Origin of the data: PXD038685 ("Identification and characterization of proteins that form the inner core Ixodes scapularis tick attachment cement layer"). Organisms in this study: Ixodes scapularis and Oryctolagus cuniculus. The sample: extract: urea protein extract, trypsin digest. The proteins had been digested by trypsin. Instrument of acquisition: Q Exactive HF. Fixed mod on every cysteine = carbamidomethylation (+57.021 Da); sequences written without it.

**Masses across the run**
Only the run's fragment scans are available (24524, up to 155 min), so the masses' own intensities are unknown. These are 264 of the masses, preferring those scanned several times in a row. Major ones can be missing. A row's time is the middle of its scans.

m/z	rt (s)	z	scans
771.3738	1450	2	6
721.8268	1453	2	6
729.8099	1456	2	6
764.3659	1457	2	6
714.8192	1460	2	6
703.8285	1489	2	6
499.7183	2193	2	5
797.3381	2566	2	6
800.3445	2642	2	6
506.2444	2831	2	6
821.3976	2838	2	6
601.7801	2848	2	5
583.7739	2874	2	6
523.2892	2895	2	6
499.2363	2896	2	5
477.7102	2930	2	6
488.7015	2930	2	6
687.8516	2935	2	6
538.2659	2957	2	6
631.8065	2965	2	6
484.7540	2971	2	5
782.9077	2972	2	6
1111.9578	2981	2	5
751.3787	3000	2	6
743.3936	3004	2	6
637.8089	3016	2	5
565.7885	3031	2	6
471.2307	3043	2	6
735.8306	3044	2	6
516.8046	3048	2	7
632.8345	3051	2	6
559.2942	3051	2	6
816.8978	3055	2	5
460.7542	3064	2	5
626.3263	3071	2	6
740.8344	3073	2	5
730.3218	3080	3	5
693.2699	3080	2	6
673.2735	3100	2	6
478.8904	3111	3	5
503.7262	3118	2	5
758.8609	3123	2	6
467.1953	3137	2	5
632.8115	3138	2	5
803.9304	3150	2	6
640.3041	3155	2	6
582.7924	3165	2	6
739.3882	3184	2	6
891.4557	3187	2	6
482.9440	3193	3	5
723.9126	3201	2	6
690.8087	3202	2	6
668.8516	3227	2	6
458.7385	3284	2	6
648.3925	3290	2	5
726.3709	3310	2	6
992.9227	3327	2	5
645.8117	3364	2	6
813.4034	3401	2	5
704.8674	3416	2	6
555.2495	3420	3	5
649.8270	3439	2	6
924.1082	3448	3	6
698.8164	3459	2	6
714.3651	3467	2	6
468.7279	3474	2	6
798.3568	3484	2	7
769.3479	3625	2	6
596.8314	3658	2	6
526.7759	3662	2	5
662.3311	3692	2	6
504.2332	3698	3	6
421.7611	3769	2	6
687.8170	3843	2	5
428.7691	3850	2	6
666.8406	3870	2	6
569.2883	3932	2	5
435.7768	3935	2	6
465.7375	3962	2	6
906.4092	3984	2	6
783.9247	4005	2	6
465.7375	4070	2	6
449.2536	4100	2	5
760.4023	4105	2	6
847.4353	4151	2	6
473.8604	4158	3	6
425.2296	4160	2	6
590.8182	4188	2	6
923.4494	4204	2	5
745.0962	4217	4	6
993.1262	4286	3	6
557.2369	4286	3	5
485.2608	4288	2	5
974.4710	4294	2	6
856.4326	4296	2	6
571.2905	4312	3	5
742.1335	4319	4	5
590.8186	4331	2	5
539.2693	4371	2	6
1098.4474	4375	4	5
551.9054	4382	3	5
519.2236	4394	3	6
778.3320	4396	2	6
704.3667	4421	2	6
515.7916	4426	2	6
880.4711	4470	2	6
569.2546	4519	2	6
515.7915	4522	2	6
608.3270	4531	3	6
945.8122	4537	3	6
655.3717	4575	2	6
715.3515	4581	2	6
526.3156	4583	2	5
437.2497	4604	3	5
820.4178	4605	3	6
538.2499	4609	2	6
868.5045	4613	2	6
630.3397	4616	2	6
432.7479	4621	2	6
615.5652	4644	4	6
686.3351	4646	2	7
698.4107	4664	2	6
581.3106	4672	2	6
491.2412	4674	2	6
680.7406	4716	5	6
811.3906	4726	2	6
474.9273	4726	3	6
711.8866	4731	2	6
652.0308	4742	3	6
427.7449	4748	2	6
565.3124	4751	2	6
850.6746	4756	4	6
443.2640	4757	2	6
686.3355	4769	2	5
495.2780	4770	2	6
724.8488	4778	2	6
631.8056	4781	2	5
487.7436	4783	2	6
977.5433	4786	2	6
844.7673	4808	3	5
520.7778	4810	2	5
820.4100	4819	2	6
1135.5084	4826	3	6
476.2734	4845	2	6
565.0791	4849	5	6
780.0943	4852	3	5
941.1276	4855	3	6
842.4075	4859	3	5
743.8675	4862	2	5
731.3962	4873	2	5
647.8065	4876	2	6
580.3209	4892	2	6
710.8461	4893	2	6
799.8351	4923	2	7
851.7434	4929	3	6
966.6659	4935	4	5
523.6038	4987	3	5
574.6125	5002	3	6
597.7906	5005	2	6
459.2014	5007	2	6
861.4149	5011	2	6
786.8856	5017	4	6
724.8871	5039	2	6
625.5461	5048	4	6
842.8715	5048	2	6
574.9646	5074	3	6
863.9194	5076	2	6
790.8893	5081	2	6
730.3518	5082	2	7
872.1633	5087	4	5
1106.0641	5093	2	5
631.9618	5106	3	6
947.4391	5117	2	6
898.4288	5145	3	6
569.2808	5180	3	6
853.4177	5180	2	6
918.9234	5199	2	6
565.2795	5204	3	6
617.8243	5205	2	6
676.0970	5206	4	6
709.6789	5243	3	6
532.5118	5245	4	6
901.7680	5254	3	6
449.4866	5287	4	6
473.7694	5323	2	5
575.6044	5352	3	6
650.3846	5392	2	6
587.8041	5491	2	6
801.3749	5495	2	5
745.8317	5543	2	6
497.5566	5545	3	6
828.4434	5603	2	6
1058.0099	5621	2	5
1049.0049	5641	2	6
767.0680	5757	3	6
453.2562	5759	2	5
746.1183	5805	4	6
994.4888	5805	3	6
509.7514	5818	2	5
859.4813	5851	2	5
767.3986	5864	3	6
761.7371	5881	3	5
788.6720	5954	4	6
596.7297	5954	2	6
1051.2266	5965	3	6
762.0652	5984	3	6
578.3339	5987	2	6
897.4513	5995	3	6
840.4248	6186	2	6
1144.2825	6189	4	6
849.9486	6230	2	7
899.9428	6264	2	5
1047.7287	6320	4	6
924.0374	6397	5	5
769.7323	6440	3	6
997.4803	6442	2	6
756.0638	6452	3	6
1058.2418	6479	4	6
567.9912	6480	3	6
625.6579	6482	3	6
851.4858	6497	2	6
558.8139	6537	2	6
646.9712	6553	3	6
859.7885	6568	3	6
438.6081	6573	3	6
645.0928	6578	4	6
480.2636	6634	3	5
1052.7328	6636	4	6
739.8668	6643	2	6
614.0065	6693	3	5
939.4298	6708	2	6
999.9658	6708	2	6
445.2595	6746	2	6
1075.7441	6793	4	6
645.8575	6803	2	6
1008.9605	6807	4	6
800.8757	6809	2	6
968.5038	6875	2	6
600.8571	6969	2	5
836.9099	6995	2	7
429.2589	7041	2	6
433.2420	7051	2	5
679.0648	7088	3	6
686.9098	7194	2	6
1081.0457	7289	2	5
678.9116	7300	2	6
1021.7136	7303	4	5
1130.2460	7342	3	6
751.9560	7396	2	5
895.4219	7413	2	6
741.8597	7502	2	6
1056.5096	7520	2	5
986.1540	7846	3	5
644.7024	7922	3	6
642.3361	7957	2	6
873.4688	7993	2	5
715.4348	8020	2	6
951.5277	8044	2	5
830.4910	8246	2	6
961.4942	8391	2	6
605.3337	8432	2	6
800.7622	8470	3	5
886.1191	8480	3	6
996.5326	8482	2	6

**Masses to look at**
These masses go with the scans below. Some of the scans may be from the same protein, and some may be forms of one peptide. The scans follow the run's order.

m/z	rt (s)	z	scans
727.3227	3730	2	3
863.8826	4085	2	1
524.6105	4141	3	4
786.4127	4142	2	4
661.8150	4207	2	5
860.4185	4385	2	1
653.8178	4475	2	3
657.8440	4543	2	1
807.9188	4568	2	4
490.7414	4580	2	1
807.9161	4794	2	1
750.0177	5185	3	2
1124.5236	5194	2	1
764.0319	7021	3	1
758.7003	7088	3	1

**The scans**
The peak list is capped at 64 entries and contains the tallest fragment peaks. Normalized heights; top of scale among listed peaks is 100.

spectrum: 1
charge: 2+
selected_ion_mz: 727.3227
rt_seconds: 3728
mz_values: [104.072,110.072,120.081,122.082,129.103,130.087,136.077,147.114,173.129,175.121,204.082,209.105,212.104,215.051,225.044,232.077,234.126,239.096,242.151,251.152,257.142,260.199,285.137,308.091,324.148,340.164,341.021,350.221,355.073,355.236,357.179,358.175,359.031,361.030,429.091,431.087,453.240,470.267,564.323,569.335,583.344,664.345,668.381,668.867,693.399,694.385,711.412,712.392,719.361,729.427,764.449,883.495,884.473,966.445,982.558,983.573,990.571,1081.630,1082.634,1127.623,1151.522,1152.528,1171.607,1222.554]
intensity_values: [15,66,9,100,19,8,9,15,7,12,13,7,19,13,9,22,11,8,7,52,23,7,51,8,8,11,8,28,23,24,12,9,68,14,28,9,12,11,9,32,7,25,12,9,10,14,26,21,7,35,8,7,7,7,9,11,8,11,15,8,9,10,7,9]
Best candidate: ACAGQEDEEGFIK
Posterior probability: 90%
Runners-up: nothing close
Protein: Putative myosin alkali light chain protein (A0A4D5RFL1)
Fragment matches: 232.077: b2+; 129.103: y1-H2O+; 147.114: y1+; 204.082: a2+; 1152.528: y10+ isotope; 120.081: Imm-F; 1222.554: y11+; 1151.522: y10+; 130.087: y1-NH3+; 966.445: y8+; 260.199: y2+

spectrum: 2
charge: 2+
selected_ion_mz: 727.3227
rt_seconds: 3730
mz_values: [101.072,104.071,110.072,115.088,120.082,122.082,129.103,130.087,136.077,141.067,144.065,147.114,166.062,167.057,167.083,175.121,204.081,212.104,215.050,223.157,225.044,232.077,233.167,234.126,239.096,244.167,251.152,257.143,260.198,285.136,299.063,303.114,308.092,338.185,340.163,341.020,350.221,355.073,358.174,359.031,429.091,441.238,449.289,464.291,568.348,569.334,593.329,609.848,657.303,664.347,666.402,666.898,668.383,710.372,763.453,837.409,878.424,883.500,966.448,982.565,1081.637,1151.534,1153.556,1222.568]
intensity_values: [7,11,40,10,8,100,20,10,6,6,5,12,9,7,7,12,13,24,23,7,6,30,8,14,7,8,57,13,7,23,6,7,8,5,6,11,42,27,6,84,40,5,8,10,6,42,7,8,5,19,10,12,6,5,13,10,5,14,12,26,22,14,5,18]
Same precursor as scan 1 and at about the same time. Shared peaks include scan 1's b2+, y1+, y2+, y8+, y10+ and y11+.
Best candidate: ACAGQEDEEGFIK
Posterior probability: 99%
Runners-up: nothing close
Protein: Putative myosin alkali light chain protein (A0A4D5RFL1)
Fragment matches: 232.077: b2+; 129.103: y1-H2O+; 1222.568: y11+; 1151.534: y10+; 204.081: a2+; 966.448: y8+; 147.114: y1+; 130.087: y1-NH3+; 464.291: y4+; 837.409: y7+; 120.082: Imm-F; 101.072: Imm-Q; 303.114: b3+; 260.198: y2+; 593.329: y5+

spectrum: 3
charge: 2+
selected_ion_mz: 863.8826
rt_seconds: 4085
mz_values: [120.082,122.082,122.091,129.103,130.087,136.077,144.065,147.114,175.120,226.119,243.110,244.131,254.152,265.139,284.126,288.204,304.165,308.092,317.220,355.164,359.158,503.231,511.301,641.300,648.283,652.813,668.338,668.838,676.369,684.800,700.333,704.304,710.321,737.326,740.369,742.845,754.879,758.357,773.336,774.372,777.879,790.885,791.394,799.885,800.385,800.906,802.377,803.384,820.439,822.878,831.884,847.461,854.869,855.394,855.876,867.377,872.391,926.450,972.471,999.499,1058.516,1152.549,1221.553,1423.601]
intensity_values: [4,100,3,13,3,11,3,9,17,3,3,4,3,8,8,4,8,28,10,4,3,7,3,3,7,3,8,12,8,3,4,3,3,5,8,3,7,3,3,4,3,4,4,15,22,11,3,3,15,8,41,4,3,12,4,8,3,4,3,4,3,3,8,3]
Best candidate: DKDM[Oxidation]GTHADFM[Oxidation]EGLK
Posterior probability: 90%
Runners-up: nothing close
Protein: Putative myosin alkali light chain protein (A0A4D5RFL1)
Fragment matches: 831.884: precursor-CH4SO++; 129.103: y1-H2O+; 855.394: y7+; 317.220: y3+; 147.114: y1+; 676.369: y6-CH4SO+; 1221.553: y11+; 740.369: y6+; 737.326: b7-CH4SO+; 791.394: y7-CH4SO+; 999.499: y9-CH4SO+; 244.131: b2+; 120.082: Imm-F; 130.087: y1-NH3+; 854.869: precursor-H2O++; 359.158: b3+; 226.119: b2-H2O+; 684.800: y12++

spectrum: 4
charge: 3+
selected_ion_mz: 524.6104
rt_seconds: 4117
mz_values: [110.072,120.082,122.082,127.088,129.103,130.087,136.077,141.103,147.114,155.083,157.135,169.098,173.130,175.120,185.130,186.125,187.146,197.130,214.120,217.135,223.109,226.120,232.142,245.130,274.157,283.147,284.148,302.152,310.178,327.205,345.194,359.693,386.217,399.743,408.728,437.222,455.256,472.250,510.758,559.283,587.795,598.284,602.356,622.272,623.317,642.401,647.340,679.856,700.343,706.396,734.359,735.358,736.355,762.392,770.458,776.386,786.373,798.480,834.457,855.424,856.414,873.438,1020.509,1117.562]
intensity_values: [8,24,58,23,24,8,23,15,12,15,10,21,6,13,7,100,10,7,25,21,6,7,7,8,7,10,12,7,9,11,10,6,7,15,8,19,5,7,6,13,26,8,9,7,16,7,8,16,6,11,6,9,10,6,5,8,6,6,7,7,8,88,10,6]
Best candidate: NVLAGPFPEENKEK
Posterior probability: 99%
Runners-up: nothing close
Protein: Putative myosin alkali light chain protein (A0A4D5RFL1)
Fragment matches: 186.125: a2+; 873.438: y7+; 587.795: y10++; 214.120: b2+; 120.082: Imm-F; 129.103: y1-H2O+; 127.088: internal GP-CO; 217.135: internal PF-CO; 437.222: y7++; 679.856: y12++; 623.317: y11++; 155.083: internal GP; 559.283: y9++; 147.114: y1+; 327.205: b3+; 157.135: internal LA-CO; 1020.509: y8+; 310.178: b3-NH3+; 130.087: y1-NH3+; 598.284: internal PEENK; 245.130: internal PF; 647.340: y5+; 776.386: y6+; 856.414: y7-NH3+; 855.424: y7-H2O+; 226.120: internal AGP; 185.130: internal LA; 302.152: internal GPF; 1117.562: y9+; 510.758: y8++

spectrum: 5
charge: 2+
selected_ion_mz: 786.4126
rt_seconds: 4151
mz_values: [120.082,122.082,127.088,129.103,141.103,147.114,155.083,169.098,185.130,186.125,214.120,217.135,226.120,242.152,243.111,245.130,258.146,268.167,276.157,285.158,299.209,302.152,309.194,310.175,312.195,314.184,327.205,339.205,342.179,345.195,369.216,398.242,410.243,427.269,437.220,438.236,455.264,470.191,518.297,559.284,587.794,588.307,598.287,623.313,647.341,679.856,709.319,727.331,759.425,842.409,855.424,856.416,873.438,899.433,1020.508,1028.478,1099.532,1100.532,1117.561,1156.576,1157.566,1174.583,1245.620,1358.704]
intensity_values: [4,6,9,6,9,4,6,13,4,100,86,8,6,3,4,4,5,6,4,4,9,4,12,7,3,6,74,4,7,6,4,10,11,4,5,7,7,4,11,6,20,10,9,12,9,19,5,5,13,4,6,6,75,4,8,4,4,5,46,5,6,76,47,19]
Same neutral mass as scan 4, at another charge. Recurring here: that scan's y7+, y7++, y8+, y9+, y9++, y10++, y11++ and y12++.
Best candidate: NVLAGPFPEENKEK
Posterior probability: 99%
Runners-up: nothing close
Protein: Putative myosin alkali light chain protein (A0A4D5RFL1)
Fragment matches: 186.125: a2+; 214.120: b2+; 1174.583: y10+; 873.438: y7+; 327.205: b3+; 1245.620: y11+; 1117.561: y9+; 587.794: y10++; 679.856: y12++; 1358.704: y12+; 309.194: b3-H2O+; 623.313: y11++; 518.297: y4+; 398.242: b4+; 598.287: internal PEENK; 647.341: y5+; 299.209: a3+; 127.088: internal GP-CO; 1020.508: y8+; 217.135: internal PF-CO; 310.175: b3-NH3+; 438.236: b5-NH3+; 455.264: b5+; 856.416: y7-NH3+; 559.284: y9++; 1157.566: y10-NH3+; 155.083: internal GP; 226.120: internal AGP; 129.103: y1-H2O+; 855.424: y7-H2O+; 437.220: y7++; 1156.576: y10-H2O+; 1100.532: y9-NH3+; 727.331: internal PEENKE; 258.146: y2-H2O+; 245.130: internal PF; 302.152: internal GPF; 427.269: a5+; 120.082: Imm-F; 276.157: y2+; 339.205: internal LAGP; 185.130: internal LA; 147.114: y1+; 470.191: internal PEEN; 242.152: internal LAG

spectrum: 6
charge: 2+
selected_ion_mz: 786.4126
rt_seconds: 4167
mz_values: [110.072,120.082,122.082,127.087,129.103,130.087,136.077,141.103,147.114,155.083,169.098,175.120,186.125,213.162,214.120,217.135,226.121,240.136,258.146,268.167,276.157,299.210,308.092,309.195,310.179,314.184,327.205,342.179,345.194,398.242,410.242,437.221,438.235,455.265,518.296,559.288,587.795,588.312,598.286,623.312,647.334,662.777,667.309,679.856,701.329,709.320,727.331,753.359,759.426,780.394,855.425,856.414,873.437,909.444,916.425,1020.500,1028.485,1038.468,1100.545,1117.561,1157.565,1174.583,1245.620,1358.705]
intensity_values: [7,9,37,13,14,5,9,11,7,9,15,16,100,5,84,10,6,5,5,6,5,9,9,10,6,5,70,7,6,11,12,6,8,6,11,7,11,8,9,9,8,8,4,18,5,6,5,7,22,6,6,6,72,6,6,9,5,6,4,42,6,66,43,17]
Same precursor as scan 5 and at about the same time. Recurring here: that scan's y9+, y9++, y10+, y10++, y11+, y11++, y12+ and y12++.
Best candidate: NVLAGPFPEENKEK
Posterior probability: 99%
Runners-up: nothing close
Protein: Putative myosin alkali light chain protein (A0A4D5RFL1)
Fragment matches: 186.125: a2+; 214.120: b2+; 873.437: y7+; 327.205: b3+; 1174.583: y10+; 1245.620: y11+; 1117.561: y9+; 679.856: y12++; 1358.705: y12+; 129.103: y1-H2O+; 127.087: internal GP-CO; 518.296: y4+; 398.242: b4+; 587.795: y10++; 309.195: b3-H2O+; 598.286: internal PEENK; 1020.500: y8+; 623.312: y11++; 299.210: a3+; 155.083: internal GP; 120.082: Imm-F; 438.235: b5-NH3+; 647.334: y5+; 559.288: y9++; 147.114: y1+; 855.425: y7-H2O+; 226.121: internal AGP; 856.414: y7-NH3+; 437.221: y7++; 310.179: b3-NH3+; 455.265: b5+; 1157.565: y10-NH3+; 213.162: internal VL; 258.146: y2-H2O+; 727.331: internal PEENKE; 276.157: y2+; 130.087: y1-NH3+

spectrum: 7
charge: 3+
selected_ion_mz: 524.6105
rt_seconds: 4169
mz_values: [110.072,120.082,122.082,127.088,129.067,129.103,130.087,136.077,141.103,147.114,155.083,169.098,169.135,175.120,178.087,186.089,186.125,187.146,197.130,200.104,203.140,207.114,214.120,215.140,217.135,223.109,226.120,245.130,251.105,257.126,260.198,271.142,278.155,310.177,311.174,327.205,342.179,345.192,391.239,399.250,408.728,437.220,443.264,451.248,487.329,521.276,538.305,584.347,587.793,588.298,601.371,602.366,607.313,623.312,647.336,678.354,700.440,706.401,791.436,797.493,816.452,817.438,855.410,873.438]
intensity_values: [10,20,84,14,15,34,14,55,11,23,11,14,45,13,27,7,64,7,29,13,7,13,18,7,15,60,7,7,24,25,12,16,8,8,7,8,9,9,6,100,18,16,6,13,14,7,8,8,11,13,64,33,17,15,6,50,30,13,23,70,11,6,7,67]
Same precursor as scan 4. The peaks in common include that scan's b2+, b3+, y1+, y5+, y7+, y7++, y10++ and y11++.
Best candidate: NVLAGPFPEENKEK
Posterior probability: 90%
Runners-up: nothing close
Protein: Putative myosin alkali light chain protein (A0A4D5RFL1)
Fragment matches: 873.438: y7+; 186.125: a2+; 129.103: y1-H2O+; 147.114: y1+; 120.082: Imm-F; 214.120: b2+; 437.220: y7++; 623.312: y11++; 130.087: y1-NH3+; 588.298: y10++ isotope; 587.793: y10++; 327.205: b3+; 310.177: b3-NH3+; 647.336: y5+

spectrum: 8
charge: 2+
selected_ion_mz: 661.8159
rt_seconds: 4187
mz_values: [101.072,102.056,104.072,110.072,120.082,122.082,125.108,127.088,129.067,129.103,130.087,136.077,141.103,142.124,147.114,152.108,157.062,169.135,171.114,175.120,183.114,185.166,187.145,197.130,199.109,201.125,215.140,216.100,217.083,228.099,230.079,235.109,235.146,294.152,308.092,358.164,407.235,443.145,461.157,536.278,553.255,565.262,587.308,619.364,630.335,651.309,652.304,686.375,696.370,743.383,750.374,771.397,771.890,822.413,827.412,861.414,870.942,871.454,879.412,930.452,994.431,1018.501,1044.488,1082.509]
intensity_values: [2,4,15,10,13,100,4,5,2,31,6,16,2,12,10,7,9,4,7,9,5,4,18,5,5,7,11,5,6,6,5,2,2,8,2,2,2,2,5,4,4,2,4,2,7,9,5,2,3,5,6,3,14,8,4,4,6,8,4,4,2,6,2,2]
Best candidate: LTNDEVDEIM[Oxidation]K
Posterior probability: 99%
Runners-up: nothing close
Protein: Putative myosin alkali light chain protein (A0A4D5RFL1)
Fragment matches: 129.103: y1-H2O+; 187.145: a2+; 215.140: b2+; 147.114: y1+; 651.309: y5+; 294.152: y2+; 130.087: y1-NH3+; 750.374: y6+; 197.130: b2-H2O+; 102.056: Imm-E; 587.308: y5-CH4SO+; 879.412: y7+; 861.414: y7-H2O+; 536.278: y4+; 930.452: y8-CH4SO+; 407.235: y3+; 686.375: y6-CH4SO+; 1044.488: y9-CH4SO+; 994.431: y8+

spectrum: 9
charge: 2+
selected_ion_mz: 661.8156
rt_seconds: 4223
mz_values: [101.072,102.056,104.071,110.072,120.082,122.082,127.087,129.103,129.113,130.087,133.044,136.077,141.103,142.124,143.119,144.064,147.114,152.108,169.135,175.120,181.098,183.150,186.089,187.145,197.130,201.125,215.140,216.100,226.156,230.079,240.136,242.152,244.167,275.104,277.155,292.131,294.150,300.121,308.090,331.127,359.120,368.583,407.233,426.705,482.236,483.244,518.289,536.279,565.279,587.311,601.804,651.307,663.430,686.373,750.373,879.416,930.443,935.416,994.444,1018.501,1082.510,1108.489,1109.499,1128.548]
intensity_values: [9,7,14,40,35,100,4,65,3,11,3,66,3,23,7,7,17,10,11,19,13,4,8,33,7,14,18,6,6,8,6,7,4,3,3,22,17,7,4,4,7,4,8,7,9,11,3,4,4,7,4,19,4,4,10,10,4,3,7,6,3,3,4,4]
Same precursor as scan 8. Recurring here: scan 8's y1+, y2+, y3+, y4+, y5+, y6+, y7+ and y8+.
Best candidate: LTNDEVDEIM[Oxidation]K
Posterior probability: 99%
Runners-up: nothing close
Protein: Putative myosin alkali light chain protein (A0A4D5RFL1)
Fragment matches: 129.103: y1-H2O+; 187.145: a2+; 651.307: y5+; 215.140: b2+; 147.114: y1+; 294.150: y2+; 130.087: y1-NH3+; 750.373: y6+; 879.416: y7+; 407.233: y3+; 587.311: y5-CH4SO+; 197.130: b2-H2O+; 102.056: Imm-E; 994.444: y8+; 359.120: internal NDE; 930.443: y8-CH4SO+; 1109.499: y9+ isotope; 686.373: y6-CH4SO+; 331.127: internal TND; 536.279: y4+; 1108.489: y9+

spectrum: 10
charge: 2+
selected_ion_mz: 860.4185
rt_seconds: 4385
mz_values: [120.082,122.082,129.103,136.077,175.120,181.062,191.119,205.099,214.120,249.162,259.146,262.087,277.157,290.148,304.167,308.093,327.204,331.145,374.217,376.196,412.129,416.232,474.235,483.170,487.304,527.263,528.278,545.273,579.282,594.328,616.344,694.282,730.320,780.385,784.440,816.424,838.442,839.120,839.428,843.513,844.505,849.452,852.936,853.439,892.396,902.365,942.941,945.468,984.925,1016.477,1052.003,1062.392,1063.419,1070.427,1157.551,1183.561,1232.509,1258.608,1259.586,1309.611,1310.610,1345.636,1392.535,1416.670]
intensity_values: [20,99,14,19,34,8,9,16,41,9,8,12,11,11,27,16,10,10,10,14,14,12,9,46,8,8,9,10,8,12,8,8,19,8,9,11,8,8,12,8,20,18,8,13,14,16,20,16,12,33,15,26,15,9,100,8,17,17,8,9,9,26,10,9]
Best candidate: FGVASTPDEAEEIAQR
Posterior probability: 99%
Runners-up: nothing close
Protein: Succinate-CoA ligase subunit beta (A0A4D5RJ68)
Fragment matches: 1157.551: y10+; 175.120: y1+; 304.167: b3+; 1345.636: y12+; 120.082: Imm-F; 1258.608: y11+; 205.099: b2+; 945.468: y8+; 816.424: y7+; 374.217: y3+; 545.273: b6-H2O+; 1416.670: y13+; 487.304: y4+; 616.344: y5+; 579.282: y10++

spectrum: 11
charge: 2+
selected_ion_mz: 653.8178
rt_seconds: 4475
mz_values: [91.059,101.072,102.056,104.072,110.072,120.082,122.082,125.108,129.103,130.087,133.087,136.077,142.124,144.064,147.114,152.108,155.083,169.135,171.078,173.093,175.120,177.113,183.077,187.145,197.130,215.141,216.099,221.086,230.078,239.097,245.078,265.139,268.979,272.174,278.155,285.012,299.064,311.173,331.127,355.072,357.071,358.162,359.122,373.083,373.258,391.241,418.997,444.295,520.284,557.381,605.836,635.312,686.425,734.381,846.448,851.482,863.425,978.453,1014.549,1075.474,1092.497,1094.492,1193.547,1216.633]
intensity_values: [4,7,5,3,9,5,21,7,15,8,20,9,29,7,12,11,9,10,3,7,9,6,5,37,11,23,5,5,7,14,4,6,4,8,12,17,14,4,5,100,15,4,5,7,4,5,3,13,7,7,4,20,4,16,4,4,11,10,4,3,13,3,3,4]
Relative to scan 9, this peptide measures about 16.00 Da lighter. Shared peaks include scan 9's b2+ and y1+. Shifted by that mass: scan 9's y2+ to 278.155, y3+ to 391.241, y4+ to 520.284, y5+ to 635.312, y6+ to 734.381.
Best candidate: LTNDEVDEIMK
Posterior probability: 99%
Runners-up: nothing close
Protein: Putative myosin alkali light chain protein (A0A4D5RFL1)
Fragment matches: 187.145: a2+; 215.141: b2+; 635.312: y5+; 734.381: y6+; 129.103: y1-H2O+; 1092.497: y9+; 147.114: y1+; 278.155: y2+; 197.130: b2-H2O+; 863.425: y7+; 978.453: y8+; 130.087: y1-NH3+; 520.284: y4+; 391.241: y3+; 359.122: internal NDE; 102.056: Imm-E; 331.127: internal TND; 311.173: b3-H2O+; 358.162: internal DEI; 1193.547: y10+; 1075.474: y9-NH3+

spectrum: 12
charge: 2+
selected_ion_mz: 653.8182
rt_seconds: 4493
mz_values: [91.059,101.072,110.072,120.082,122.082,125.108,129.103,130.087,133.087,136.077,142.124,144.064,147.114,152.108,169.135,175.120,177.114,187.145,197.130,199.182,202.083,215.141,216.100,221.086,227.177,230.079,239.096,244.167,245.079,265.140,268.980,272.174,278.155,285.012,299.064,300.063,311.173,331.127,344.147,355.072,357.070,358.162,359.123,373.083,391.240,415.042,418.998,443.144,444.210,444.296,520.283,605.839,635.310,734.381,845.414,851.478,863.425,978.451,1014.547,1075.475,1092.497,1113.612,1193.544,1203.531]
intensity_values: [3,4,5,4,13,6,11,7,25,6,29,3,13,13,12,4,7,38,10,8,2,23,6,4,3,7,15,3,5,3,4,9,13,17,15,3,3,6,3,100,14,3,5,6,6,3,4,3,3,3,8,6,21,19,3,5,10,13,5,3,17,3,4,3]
The same precursor as scan 11 and at about the same time. The peaks in common include that scan's y3+, y4+, y5+, y6+, y7+, y8+, y9+ and y10+.
Best candidate: LTNDEVDEIMK
Posterior probability: 99%
Runners-up: nothing close
Protein: Putative myosin alkali light chain protein (A0A4D5RFL1)
Fragment matches: 187.145: a2+; 215.141: b2+; 635.310: y5+; 734.381: y6+; 1092.497: y9+; 978.451: y8+; 278.155: y2+; 147.114: y1+; 129.103: y1-H2O+; 863.425: y7+; 197.130: b2-H2O+; 520.283: y4+; 130.087: y1-NH3+; 391.240: y3+; 331.127: internal TND; 359.123: internal NDE; 1193.544: y10+; 1075.475: y9-NH3+; 311.173: b3-H2O+; 358.162: internal DEI; 845.414: y7-H2O+; 444.210: b4+; 344.147: internal DEV

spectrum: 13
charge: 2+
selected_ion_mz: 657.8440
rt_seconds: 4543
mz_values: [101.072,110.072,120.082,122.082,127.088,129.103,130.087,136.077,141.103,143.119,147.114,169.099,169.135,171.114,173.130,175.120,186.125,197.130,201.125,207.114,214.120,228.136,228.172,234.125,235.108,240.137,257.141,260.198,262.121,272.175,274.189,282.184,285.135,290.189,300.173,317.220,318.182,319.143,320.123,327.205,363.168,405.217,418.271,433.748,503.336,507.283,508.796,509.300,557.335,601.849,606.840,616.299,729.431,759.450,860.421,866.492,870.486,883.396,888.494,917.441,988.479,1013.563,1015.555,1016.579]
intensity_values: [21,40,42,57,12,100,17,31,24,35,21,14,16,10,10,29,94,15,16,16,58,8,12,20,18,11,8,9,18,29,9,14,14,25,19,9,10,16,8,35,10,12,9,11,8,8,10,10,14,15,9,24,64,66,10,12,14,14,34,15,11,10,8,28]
Against scan 4, this peptide measures about 257.14 Da lighter. The peaks in common include that scan's b2+, b3+ and y1+. Shifted by that mass: that scan's y7+ to 616.299 (y5+ here), y9+ to 860.421 (y7+ here).
Best candidate: NVLAGPFPEENK
Posterior probability: 99%
Runners-up: nothing close
Protein: Putative myosin alkali light chain protein (A0A4D5RFL1)
Fragment matches: 129.103: y1-H2O+; 186.125: a2+; 214.120: b2+; 120.082: Imm-F; 327.205: b3+; 616.299: y5+; 147.114: y1+; 130.087: y1-NH3+; 917.441: y8+; 988.479: y9+; 860.421: y7+
Likely also present: ISVKEPMLTGIK/2 at m/z 658.39, with 201.125: b2+; 260.198: y2+; 317.220: y3+; 418.271: y4+; 557.335: b5+; 759.450: y7+; 888.494: y8+

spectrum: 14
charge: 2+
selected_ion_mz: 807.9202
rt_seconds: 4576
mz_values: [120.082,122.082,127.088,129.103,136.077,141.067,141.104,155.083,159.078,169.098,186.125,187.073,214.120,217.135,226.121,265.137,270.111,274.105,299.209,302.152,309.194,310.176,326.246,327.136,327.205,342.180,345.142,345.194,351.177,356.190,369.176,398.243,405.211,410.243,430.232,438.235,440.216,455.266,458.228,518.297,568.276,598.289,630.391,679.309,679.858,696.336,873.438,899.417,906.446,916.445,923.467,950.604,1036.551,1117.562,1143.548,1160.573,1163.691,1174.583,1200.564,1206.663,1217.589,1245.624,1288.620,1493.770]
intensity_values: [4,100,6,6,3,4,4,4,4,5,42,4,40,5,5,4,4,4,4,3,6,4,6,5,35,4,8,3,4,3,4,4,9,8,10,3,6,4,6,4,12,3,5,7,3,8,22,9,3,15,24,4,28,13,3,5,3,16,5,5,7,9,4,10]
Best candidate: NVLAGPFPEENK[Carbamyl]EK
Posterior probability: 30%
Runners-up: something else [70%]
Protein: Putative myosin alkali light chain protein (A0A4D5RFL1), if the peptide is right
Fragment matches: 186.125: a2+; 214.120: b2+; 327.205: b3+; 916.445: y7+; 430.232: y3-NH3+; 899.417: y7-NH3+; 1217.589: y10+; 129.103: y1-H2O+; 309.194: b3-H2O+; 1200.564: y10-NH3+; 1160.573: y9+; 226.121: internal AGP; 398.243: b4+; 120.082: Imm-F; 1288.620: y11+; 299.209: a3+; 455.266: b5+; 310.176: b3-NH3+; 438.235: b5-NH3+; 302.152: internal GPF; 1143.548: y9-NH3+

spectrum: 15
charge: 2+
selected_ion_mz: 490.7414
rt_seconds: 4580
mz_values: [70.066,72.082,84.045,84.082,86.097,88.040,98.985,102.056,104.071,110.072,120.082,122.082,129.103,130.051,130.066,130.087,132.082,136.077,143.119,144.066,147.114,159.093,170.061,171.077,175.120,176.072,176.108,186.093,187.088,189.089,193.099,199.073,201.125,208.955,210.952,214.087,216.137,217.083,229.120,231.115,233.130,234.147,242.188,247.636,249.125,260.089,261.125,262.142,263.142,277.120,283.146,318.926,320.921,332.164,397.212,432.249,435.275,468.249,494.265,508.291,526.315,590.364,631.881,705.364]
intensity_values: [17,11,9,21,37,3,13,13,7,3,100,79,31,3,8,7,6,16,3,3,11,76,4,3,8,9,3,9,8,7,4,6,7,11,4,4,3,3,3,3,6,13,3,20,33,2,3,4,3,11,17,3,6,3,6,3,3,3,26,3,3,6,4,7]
Best candidate: TSSSWPTSK
Posterior probability: 80%
Runners-up: something else [20%]
Protein: Putative peritrophic membrane chitin binding protein (A0A4D5S422), if the peptide is right
Fragment matches: 159.093: Imm-W; 129.103: y1-H2O+; 84.082: Imm-K-NH3; 70.066: Imm-P; 234.147: y2+; 147.114: y1+; 130.087: y1-NH3+; 189.089: b2+; 705.364: y6+; 171.077: b2-H2O+; 216.137: y2-H2O+; 432.249: y4+

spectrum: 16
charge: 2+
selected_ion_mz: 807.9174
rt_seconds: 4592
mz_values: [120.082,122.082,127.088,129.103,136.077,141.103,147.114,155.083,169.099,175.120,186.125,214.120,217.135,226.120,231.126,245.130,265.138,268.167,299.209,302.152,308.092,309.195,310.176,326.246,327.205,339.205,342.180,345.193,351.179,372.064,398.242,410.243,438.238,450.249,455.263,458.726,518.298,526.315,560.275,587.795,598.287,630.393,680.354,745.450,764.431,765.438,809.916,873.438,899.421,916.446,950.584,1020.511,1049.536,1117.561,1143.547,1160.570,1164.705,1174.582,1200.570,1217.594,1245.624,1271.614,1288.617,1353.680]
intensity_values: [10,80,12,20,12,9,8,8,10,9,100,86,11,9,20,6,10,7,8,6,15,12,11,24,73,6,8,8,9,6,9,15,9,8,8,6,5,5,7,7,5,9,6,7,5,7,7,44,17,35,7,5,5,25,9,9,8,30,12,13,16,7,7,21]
Best candidate: unidentified

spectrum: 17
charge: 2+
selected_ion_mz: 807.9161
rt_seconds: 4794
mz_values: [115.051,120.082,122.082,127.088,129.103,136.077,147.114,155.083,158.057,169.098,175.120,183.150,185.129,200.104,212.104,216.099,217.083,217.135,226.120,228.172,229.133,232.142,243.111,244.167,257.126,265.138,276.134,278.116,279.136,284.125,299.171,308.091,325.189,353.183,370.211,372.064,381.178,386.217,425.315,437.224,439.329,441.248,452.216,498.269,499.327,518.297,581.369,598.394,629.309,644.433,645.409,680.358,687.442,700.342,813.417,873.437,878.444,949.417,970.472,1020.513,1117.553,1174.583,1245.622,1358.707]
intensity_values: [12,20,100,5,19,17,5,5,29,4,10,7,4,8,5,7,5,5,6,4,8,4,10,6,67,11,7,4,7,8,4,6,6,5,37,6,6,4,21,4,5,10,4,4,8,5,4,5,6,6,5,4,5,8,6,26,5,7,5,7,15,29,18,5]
Relative to scan 5, the neutral mass is about 43.01 Da heavier. The peaks in common include scan 5's y4+, y7+, y7++, y8+, y9+, y10+, y11+ and y12+. Shifted by that mass: scan 5's b2+ to 257.126, b3+ to 370.211, b4+ to 441.248, b5+ to 498.269.
Best candidate: [Carbamyl]-NVLAGPFPEENKEK
Posterior probability: 85%
Runners-up: something else [15%]
Protein: Putative myosin alkali light chain protein (A0A4D5RFL1)
Fragment matches: 257.126: b2+; 370.211: b3+; 158.057: b1+; 1174.583: y10+; 873.437: y7+; 120.082: Imm-F; 129.103: y1-H2O+; 1245.622: y11+; 1117.553: y9+; 441.248: b4+; 229.133: a2+; 1020.513: y8+; 226.120: internal AGP; 127.088: internal GP-CO; 518.297: y4+; 1358.707: y12+; 353.183: b3-NH3+; 147.114: y1+; 155.083: internal GP; 185.129: internal LA; 498.269: b5+; 437.224: y7++

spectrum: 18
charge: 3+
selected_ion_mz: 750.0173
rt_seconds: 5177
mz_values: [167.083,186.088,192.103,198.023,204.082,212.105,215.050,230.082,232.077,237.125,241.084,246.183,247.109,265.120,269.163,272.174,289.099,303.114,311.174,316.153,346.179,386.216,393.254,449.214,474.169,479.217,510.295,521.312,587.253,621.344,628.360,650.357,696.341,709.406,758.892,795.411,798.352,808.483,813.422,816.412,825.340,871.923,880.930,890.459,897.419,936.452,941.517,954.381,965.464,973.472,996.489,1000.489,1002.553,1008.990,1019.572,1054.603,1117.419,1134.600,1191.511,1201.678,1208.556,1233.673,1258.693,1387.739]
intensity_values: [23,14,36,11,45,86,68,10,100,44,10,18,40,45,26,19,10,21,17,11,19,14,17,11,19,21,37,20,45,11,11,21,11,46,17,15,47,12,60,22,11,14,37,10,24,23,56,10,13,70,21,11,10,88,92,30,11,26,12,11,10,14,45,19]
Compared with scan 1, the neutral mass is about 794.40 Da heavier. Recurring here: scan 1's b2+. Shifted by that mass: scan 1's y1+ to 941.517 (y7+ here), y2+ to 1054.603 (y8+ here).
Best candidate: ACAGQEDEEGFIKYEQFVK
Posterior probability: 99%
Runners-up: nothing close
Protein: Putative myosin alkali light chain protein (A0A4D5RFL1)
Fragment matches: 232.077: b2+; 1008.990: y17++; 973.472: y16++; 813.422: y6+; 941.517: y7+; 1258.693: y10+; 204.082: a2+; 880.930: y14++; 1054.603: y8+; 936.452: y15-NH3++; 816.412: y13++; 650.357: y5+; 303.114: b3+; 521.312: y4+; 1387.739: y11+; 246.183: y2+; 758.892: y12++; 393.254: y3+; 795.411: y6-H2O+; 871.923: y14-H2O++; 186.088: internal GQ; 1201.678: y9+; 621.344: y10-NH3++; 289.099: internal CAG

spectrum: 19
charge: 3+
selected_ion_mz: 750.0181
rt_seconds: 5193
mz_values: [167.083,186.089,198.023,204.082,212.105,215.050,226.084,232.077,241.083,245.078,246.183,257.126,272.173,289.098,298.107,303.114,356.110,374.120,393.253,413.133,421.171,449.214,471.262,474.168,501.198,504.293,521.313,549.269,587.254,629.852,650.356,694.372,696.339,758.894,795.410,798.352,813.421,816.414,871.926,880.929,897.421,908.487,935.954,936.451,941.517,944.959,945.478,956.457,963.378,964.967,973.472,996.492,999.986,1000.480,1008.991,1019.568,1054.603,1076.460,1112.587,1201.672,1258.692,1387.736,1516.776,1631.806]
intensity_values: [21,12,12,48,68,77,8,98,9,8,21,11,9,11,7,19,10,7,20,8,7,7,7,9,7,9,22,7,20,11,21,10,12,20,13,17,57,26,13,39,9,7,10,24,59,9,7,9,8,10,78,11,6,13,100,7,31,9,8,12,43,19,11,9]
The same precursor as scan 18 and at about the same time. The peaks in common include that scan's y9+, y10+, y11+, y12++, y13++, y14++, y16++ and y17++.
Best candidate: ACAGQEDEEGFIKYEQFVK
Posterior probability: 99%
Runners-up: nothing close
Protein: Putative myosin alkali light chain protein (A0A4D5RFL1)
Fragment matches: 1008.991: y17++; 232.077: b2+; 973.472: y16++; 941.517: y7+; 813.421: y6+; 204.082: a2+; 1258.692: y10+; 880.929: y14++; 1054.603: y8+; 816.414: y13++; 936.451: y15-NH3++; 521.313: y4+; 650.356: y5+; 246.183: y2+; 393.253: y3+; 758.894: y12++; 1387.736: y11+; 303.114: b3+; 871.926: y14-H2O++; 1000.480: y17-NH3++; 795.410: y6-H2O+; 1201.672: y9+; 186.089: internal GQ; 629.852: y10++; 289.098: internal CAG; 257.126: internal AGQ; 1516.776: y12+; 694.372: y11++; 935.954: y15-H2O++; 356.110: internal EDE-H2O; 944.959: y15++; 1631.806: y13+; 245.078: internal ED; 471.262: y7++; 549.269: internal KYEQ; 374.120: internal EDE; 999.986: y17-H2O++

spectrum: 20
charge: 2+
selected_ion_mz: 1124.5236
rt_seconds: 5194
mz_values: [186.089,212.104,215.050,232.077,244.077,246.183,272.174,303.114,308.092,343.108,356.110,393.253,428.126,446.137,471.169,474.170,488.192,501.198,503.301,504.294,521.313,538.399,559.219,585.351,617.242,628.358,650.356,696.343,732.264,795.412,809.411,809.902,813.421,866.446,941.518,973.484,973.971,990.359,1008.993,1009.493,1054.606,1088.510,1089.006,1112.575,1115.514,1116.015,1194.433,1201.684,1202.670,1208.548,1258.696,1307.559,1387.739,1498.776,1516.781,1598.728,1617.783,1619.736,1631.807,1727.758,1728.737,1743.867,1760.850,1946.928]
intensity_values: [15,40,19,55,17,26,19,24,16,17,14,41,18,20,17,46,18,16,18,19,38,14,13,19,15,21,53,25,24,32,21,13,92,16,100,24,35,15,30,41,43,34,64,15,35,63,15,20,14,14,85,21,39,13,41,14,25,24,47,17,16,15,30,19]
Same neutral mass as scan 19, at another charge and at about the same time. Shared peaks include scan 19's y7+, y8+, y9+, y10+, y11+, y12+, y13+ and y17++.
Best candidate: ACAGQEDEEGFIKYEQFVK
Posterior probability: 99%
Runners-up: nothing close
Protein: Putative myosin alkali light chain protein (A0A4D5RFL1)
Fragment matches: 941.518: y7+; 813.421: y6+; 1258.696: y10+; 1089.006: y18++; 1116.015: precursor-NH3++; 232.077: b2+; 650.356: y5+; 1631.807: y13+; 1054.606: y8+; 1516.781: y12+; 1009.493: y17++ isotope; 393.253: y3+; 1387.739: y11+; 521.313: y4+; 1115.514: precursor-H2O++; 795.412: y6-H2O+; 1008.993: y17++; 1760.850: y14+; 246.183: y2+; 303.114: b3+; 732.264: b7+; 1201.684: y9+; 503.301: y4-H2O+; 488.192: b5+; 471.169: b5-NH3+; 186.089: internal GQ; 617.242: b6+; 990.359: b9+; 1498.776: y12-H2O+

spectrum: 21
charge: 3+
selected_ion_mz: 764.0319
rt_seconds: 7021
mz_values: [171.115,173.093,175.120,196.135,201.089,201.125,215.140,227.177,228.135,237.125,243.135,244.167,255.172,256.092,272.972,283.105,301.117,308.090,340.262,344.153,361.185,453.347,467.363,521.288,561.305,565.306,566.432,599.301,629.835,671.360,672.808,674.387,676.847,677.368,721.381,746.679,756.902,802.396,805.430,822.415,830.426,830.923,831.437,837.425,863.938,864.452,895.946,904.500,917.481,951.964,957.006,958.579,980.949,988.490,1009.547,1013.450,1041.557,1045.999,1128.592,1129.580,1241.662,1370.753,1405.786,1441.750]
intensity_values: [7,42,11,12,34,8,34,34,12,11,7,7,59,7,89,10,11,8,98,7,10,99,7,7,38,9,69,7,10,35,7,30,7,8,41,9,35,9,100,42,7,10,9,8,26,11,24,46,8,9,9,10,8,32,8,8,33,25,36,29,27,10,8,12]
Best candidate: AENGQM[Oxidation]MAAELSHVMLSLGER
Posterior probability: 80%
Runners-up: AENGQMM[Oxidation]AAELSHVMLSLGER [20%]
These differ only in where the modification sits.
Protein: Putative myosin alkali light chain protein (A0A4D5RFL1)
Fragment matches for the first candidate: 805.430: y7+; 904.500: y8+; 822.415: y15++; 173.093: a2+; 721.381: y13++; 561.305: y5+; 1128.592: y10+; 756.902: y14++; 215.140: internal EL-CO; 201.089: b2+; 1041.557: y9+; 988.490: y18++; 674.387: y6+; 1241.662: y11+; 863.938: y16-CH4SO++; 895.946: y16++; 1441.750: y13+; 175.120: y1+; 301.117: internal ENG; 283.105: internal ENG-H2O; 361.185: y3+; 201.125: internal LS; 521.288: y9++; 171.115: internal LG; 344.153: y3-NH3+; 243.135: internal EL

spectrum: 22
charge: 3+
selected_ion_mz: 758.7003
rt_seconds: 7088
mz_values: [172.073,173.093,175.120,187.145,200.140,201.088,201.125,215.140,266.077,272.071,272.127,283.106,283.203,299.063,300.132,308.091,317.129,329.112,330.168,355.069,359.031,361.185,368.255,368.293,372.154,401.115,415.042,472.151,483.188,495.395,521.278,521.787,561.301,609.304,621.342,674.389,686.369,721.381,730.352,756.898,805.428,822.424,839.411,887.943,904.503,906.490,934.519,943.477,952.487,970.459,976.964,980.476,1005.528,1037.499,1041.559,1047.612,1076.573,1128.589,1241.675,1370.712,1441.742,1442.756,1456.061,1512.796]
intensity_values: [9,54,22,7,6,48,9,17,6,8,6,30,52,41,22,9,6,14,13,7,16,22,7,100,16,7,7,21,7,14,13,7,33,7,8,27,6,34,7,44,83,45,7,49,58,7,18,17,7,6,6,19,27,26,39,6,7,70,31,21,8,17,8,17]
Best candidate: AENGQMMAAELSHVMLSLGER
Posterior probability: 99%
Runners-up: nothing close
Protein: Putative myosin alkali light chain protein (A0A4D5RFL1)
Fragment matches: 805.428: y7+; 1128.589: y10+; 904.503: y8+; 173.093: a2+; 887.943: y16++; 201.088: b2+; 822.424: y15++; 756.898: y14++; 1041.559: y9+; 721.381: y13++; 561.301: y5+; 1241.675: y11+; 674.389: y6+; 1037.499: y19++; 175.120: y1+; 300.132: internal NGQ; 361.185: y3+; 1370.712: y12+; 980.476: y18++; 1512.796: y14+; 372.154: b4+; 330.168: internal ELS; 521.278: y9++; 201.125: internal LS; 172.073: internal NG; 1441.742: y13+; 621.342: y11++; 483.188: b5-NH3+; 272.127: internal AAE; 317.129: internal GQM; 976.964: b19-H2O++

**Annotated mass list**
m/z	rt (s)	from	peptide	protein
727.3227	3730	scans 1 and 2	ACAGQEDEEGFIK	Putative myosin alkali light chain protein (A0A4D5RFL1)
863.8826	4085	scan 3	DKDM[Oxidation]GTHADFM[Oxidation]EGLK	Putative myosin alkali light chain protein (A0A4D5RFL1)
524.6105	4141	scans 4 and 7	NVLAGPFPEENKEK	Putative myosin alkali light chain protein (A0A4D5RFL1)
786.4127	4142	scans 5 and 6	NVLAGPFPEENKEK	Putative myosin alkali light chain protein (A0A4D5RFL1)
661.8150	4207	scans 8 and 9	LTNDEVDEIM[Oxidation]K	Putative myosin alkali light chain protein (A0A4D5RFL1)
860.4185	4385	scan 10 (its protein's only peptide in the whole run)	FGVASTPDEAEEIAQR	Succinate-CoA ligase subunit beta (A0A4D5RJ68) (rests on one peptide)
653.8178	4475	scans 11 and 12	LTNDEVDEIMK	Putative myosin alkali light chain protein (A0A4D5RFL1)
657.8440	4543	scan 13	NVLAGPFPEENK	Putative myosin alkali light chain protein (A0A4D5RFL1)
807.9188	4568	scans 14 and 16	NVLAGPFPEENK[Carbamyl]EK (only a guess)	Putative myosin alkali light chain protein (A0A4D5RFL1), if the peptide is right
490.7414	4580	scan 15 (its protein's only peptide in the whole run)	TSSSWPTSK (uncertain)	Putative peritrophic membrane chitin binding protein (A0A4D5S422), if the peptide is right (rests on one peptide)
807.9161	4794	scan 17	[Carbamyl]-NVLAGPFPEENKEK	Putative myosin alkali light chain protein (A0A4D5RFL1)
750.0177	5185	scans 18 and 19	ACAGQEDEEGFIKYEQFVK	Putative myosin alkali light chain protein (A0A4D5RFL1)
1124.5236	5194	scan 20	ACAGQEDEEGFIKYEQFVK	Putative myosin alkali light chain protein (A0A4D5RFL1)
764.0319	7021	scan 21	AENGQM[Oxidation]MAAELSHVMLSLGER (site uncertain)	Putative myosin alkali light chain protein (A0A4D5RFL1)
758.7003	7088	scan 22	AENGQMMAAELSHVMLSLGER	Putative myosin alkali light chain protein (A0A4D5RFL1)

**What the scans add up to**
- Scans 1, 2, 3, 4, 5, 6, 7, 8, 9, 11, 12, 13, 17, 18, 19, 20, 21 and 22: 7 peptides of Putative myosin alkali light chain protein (A0A4D5RFL1). These scans cover residues 77-91 and 96-160 of its 160 residues. Scan 14 may belong here too.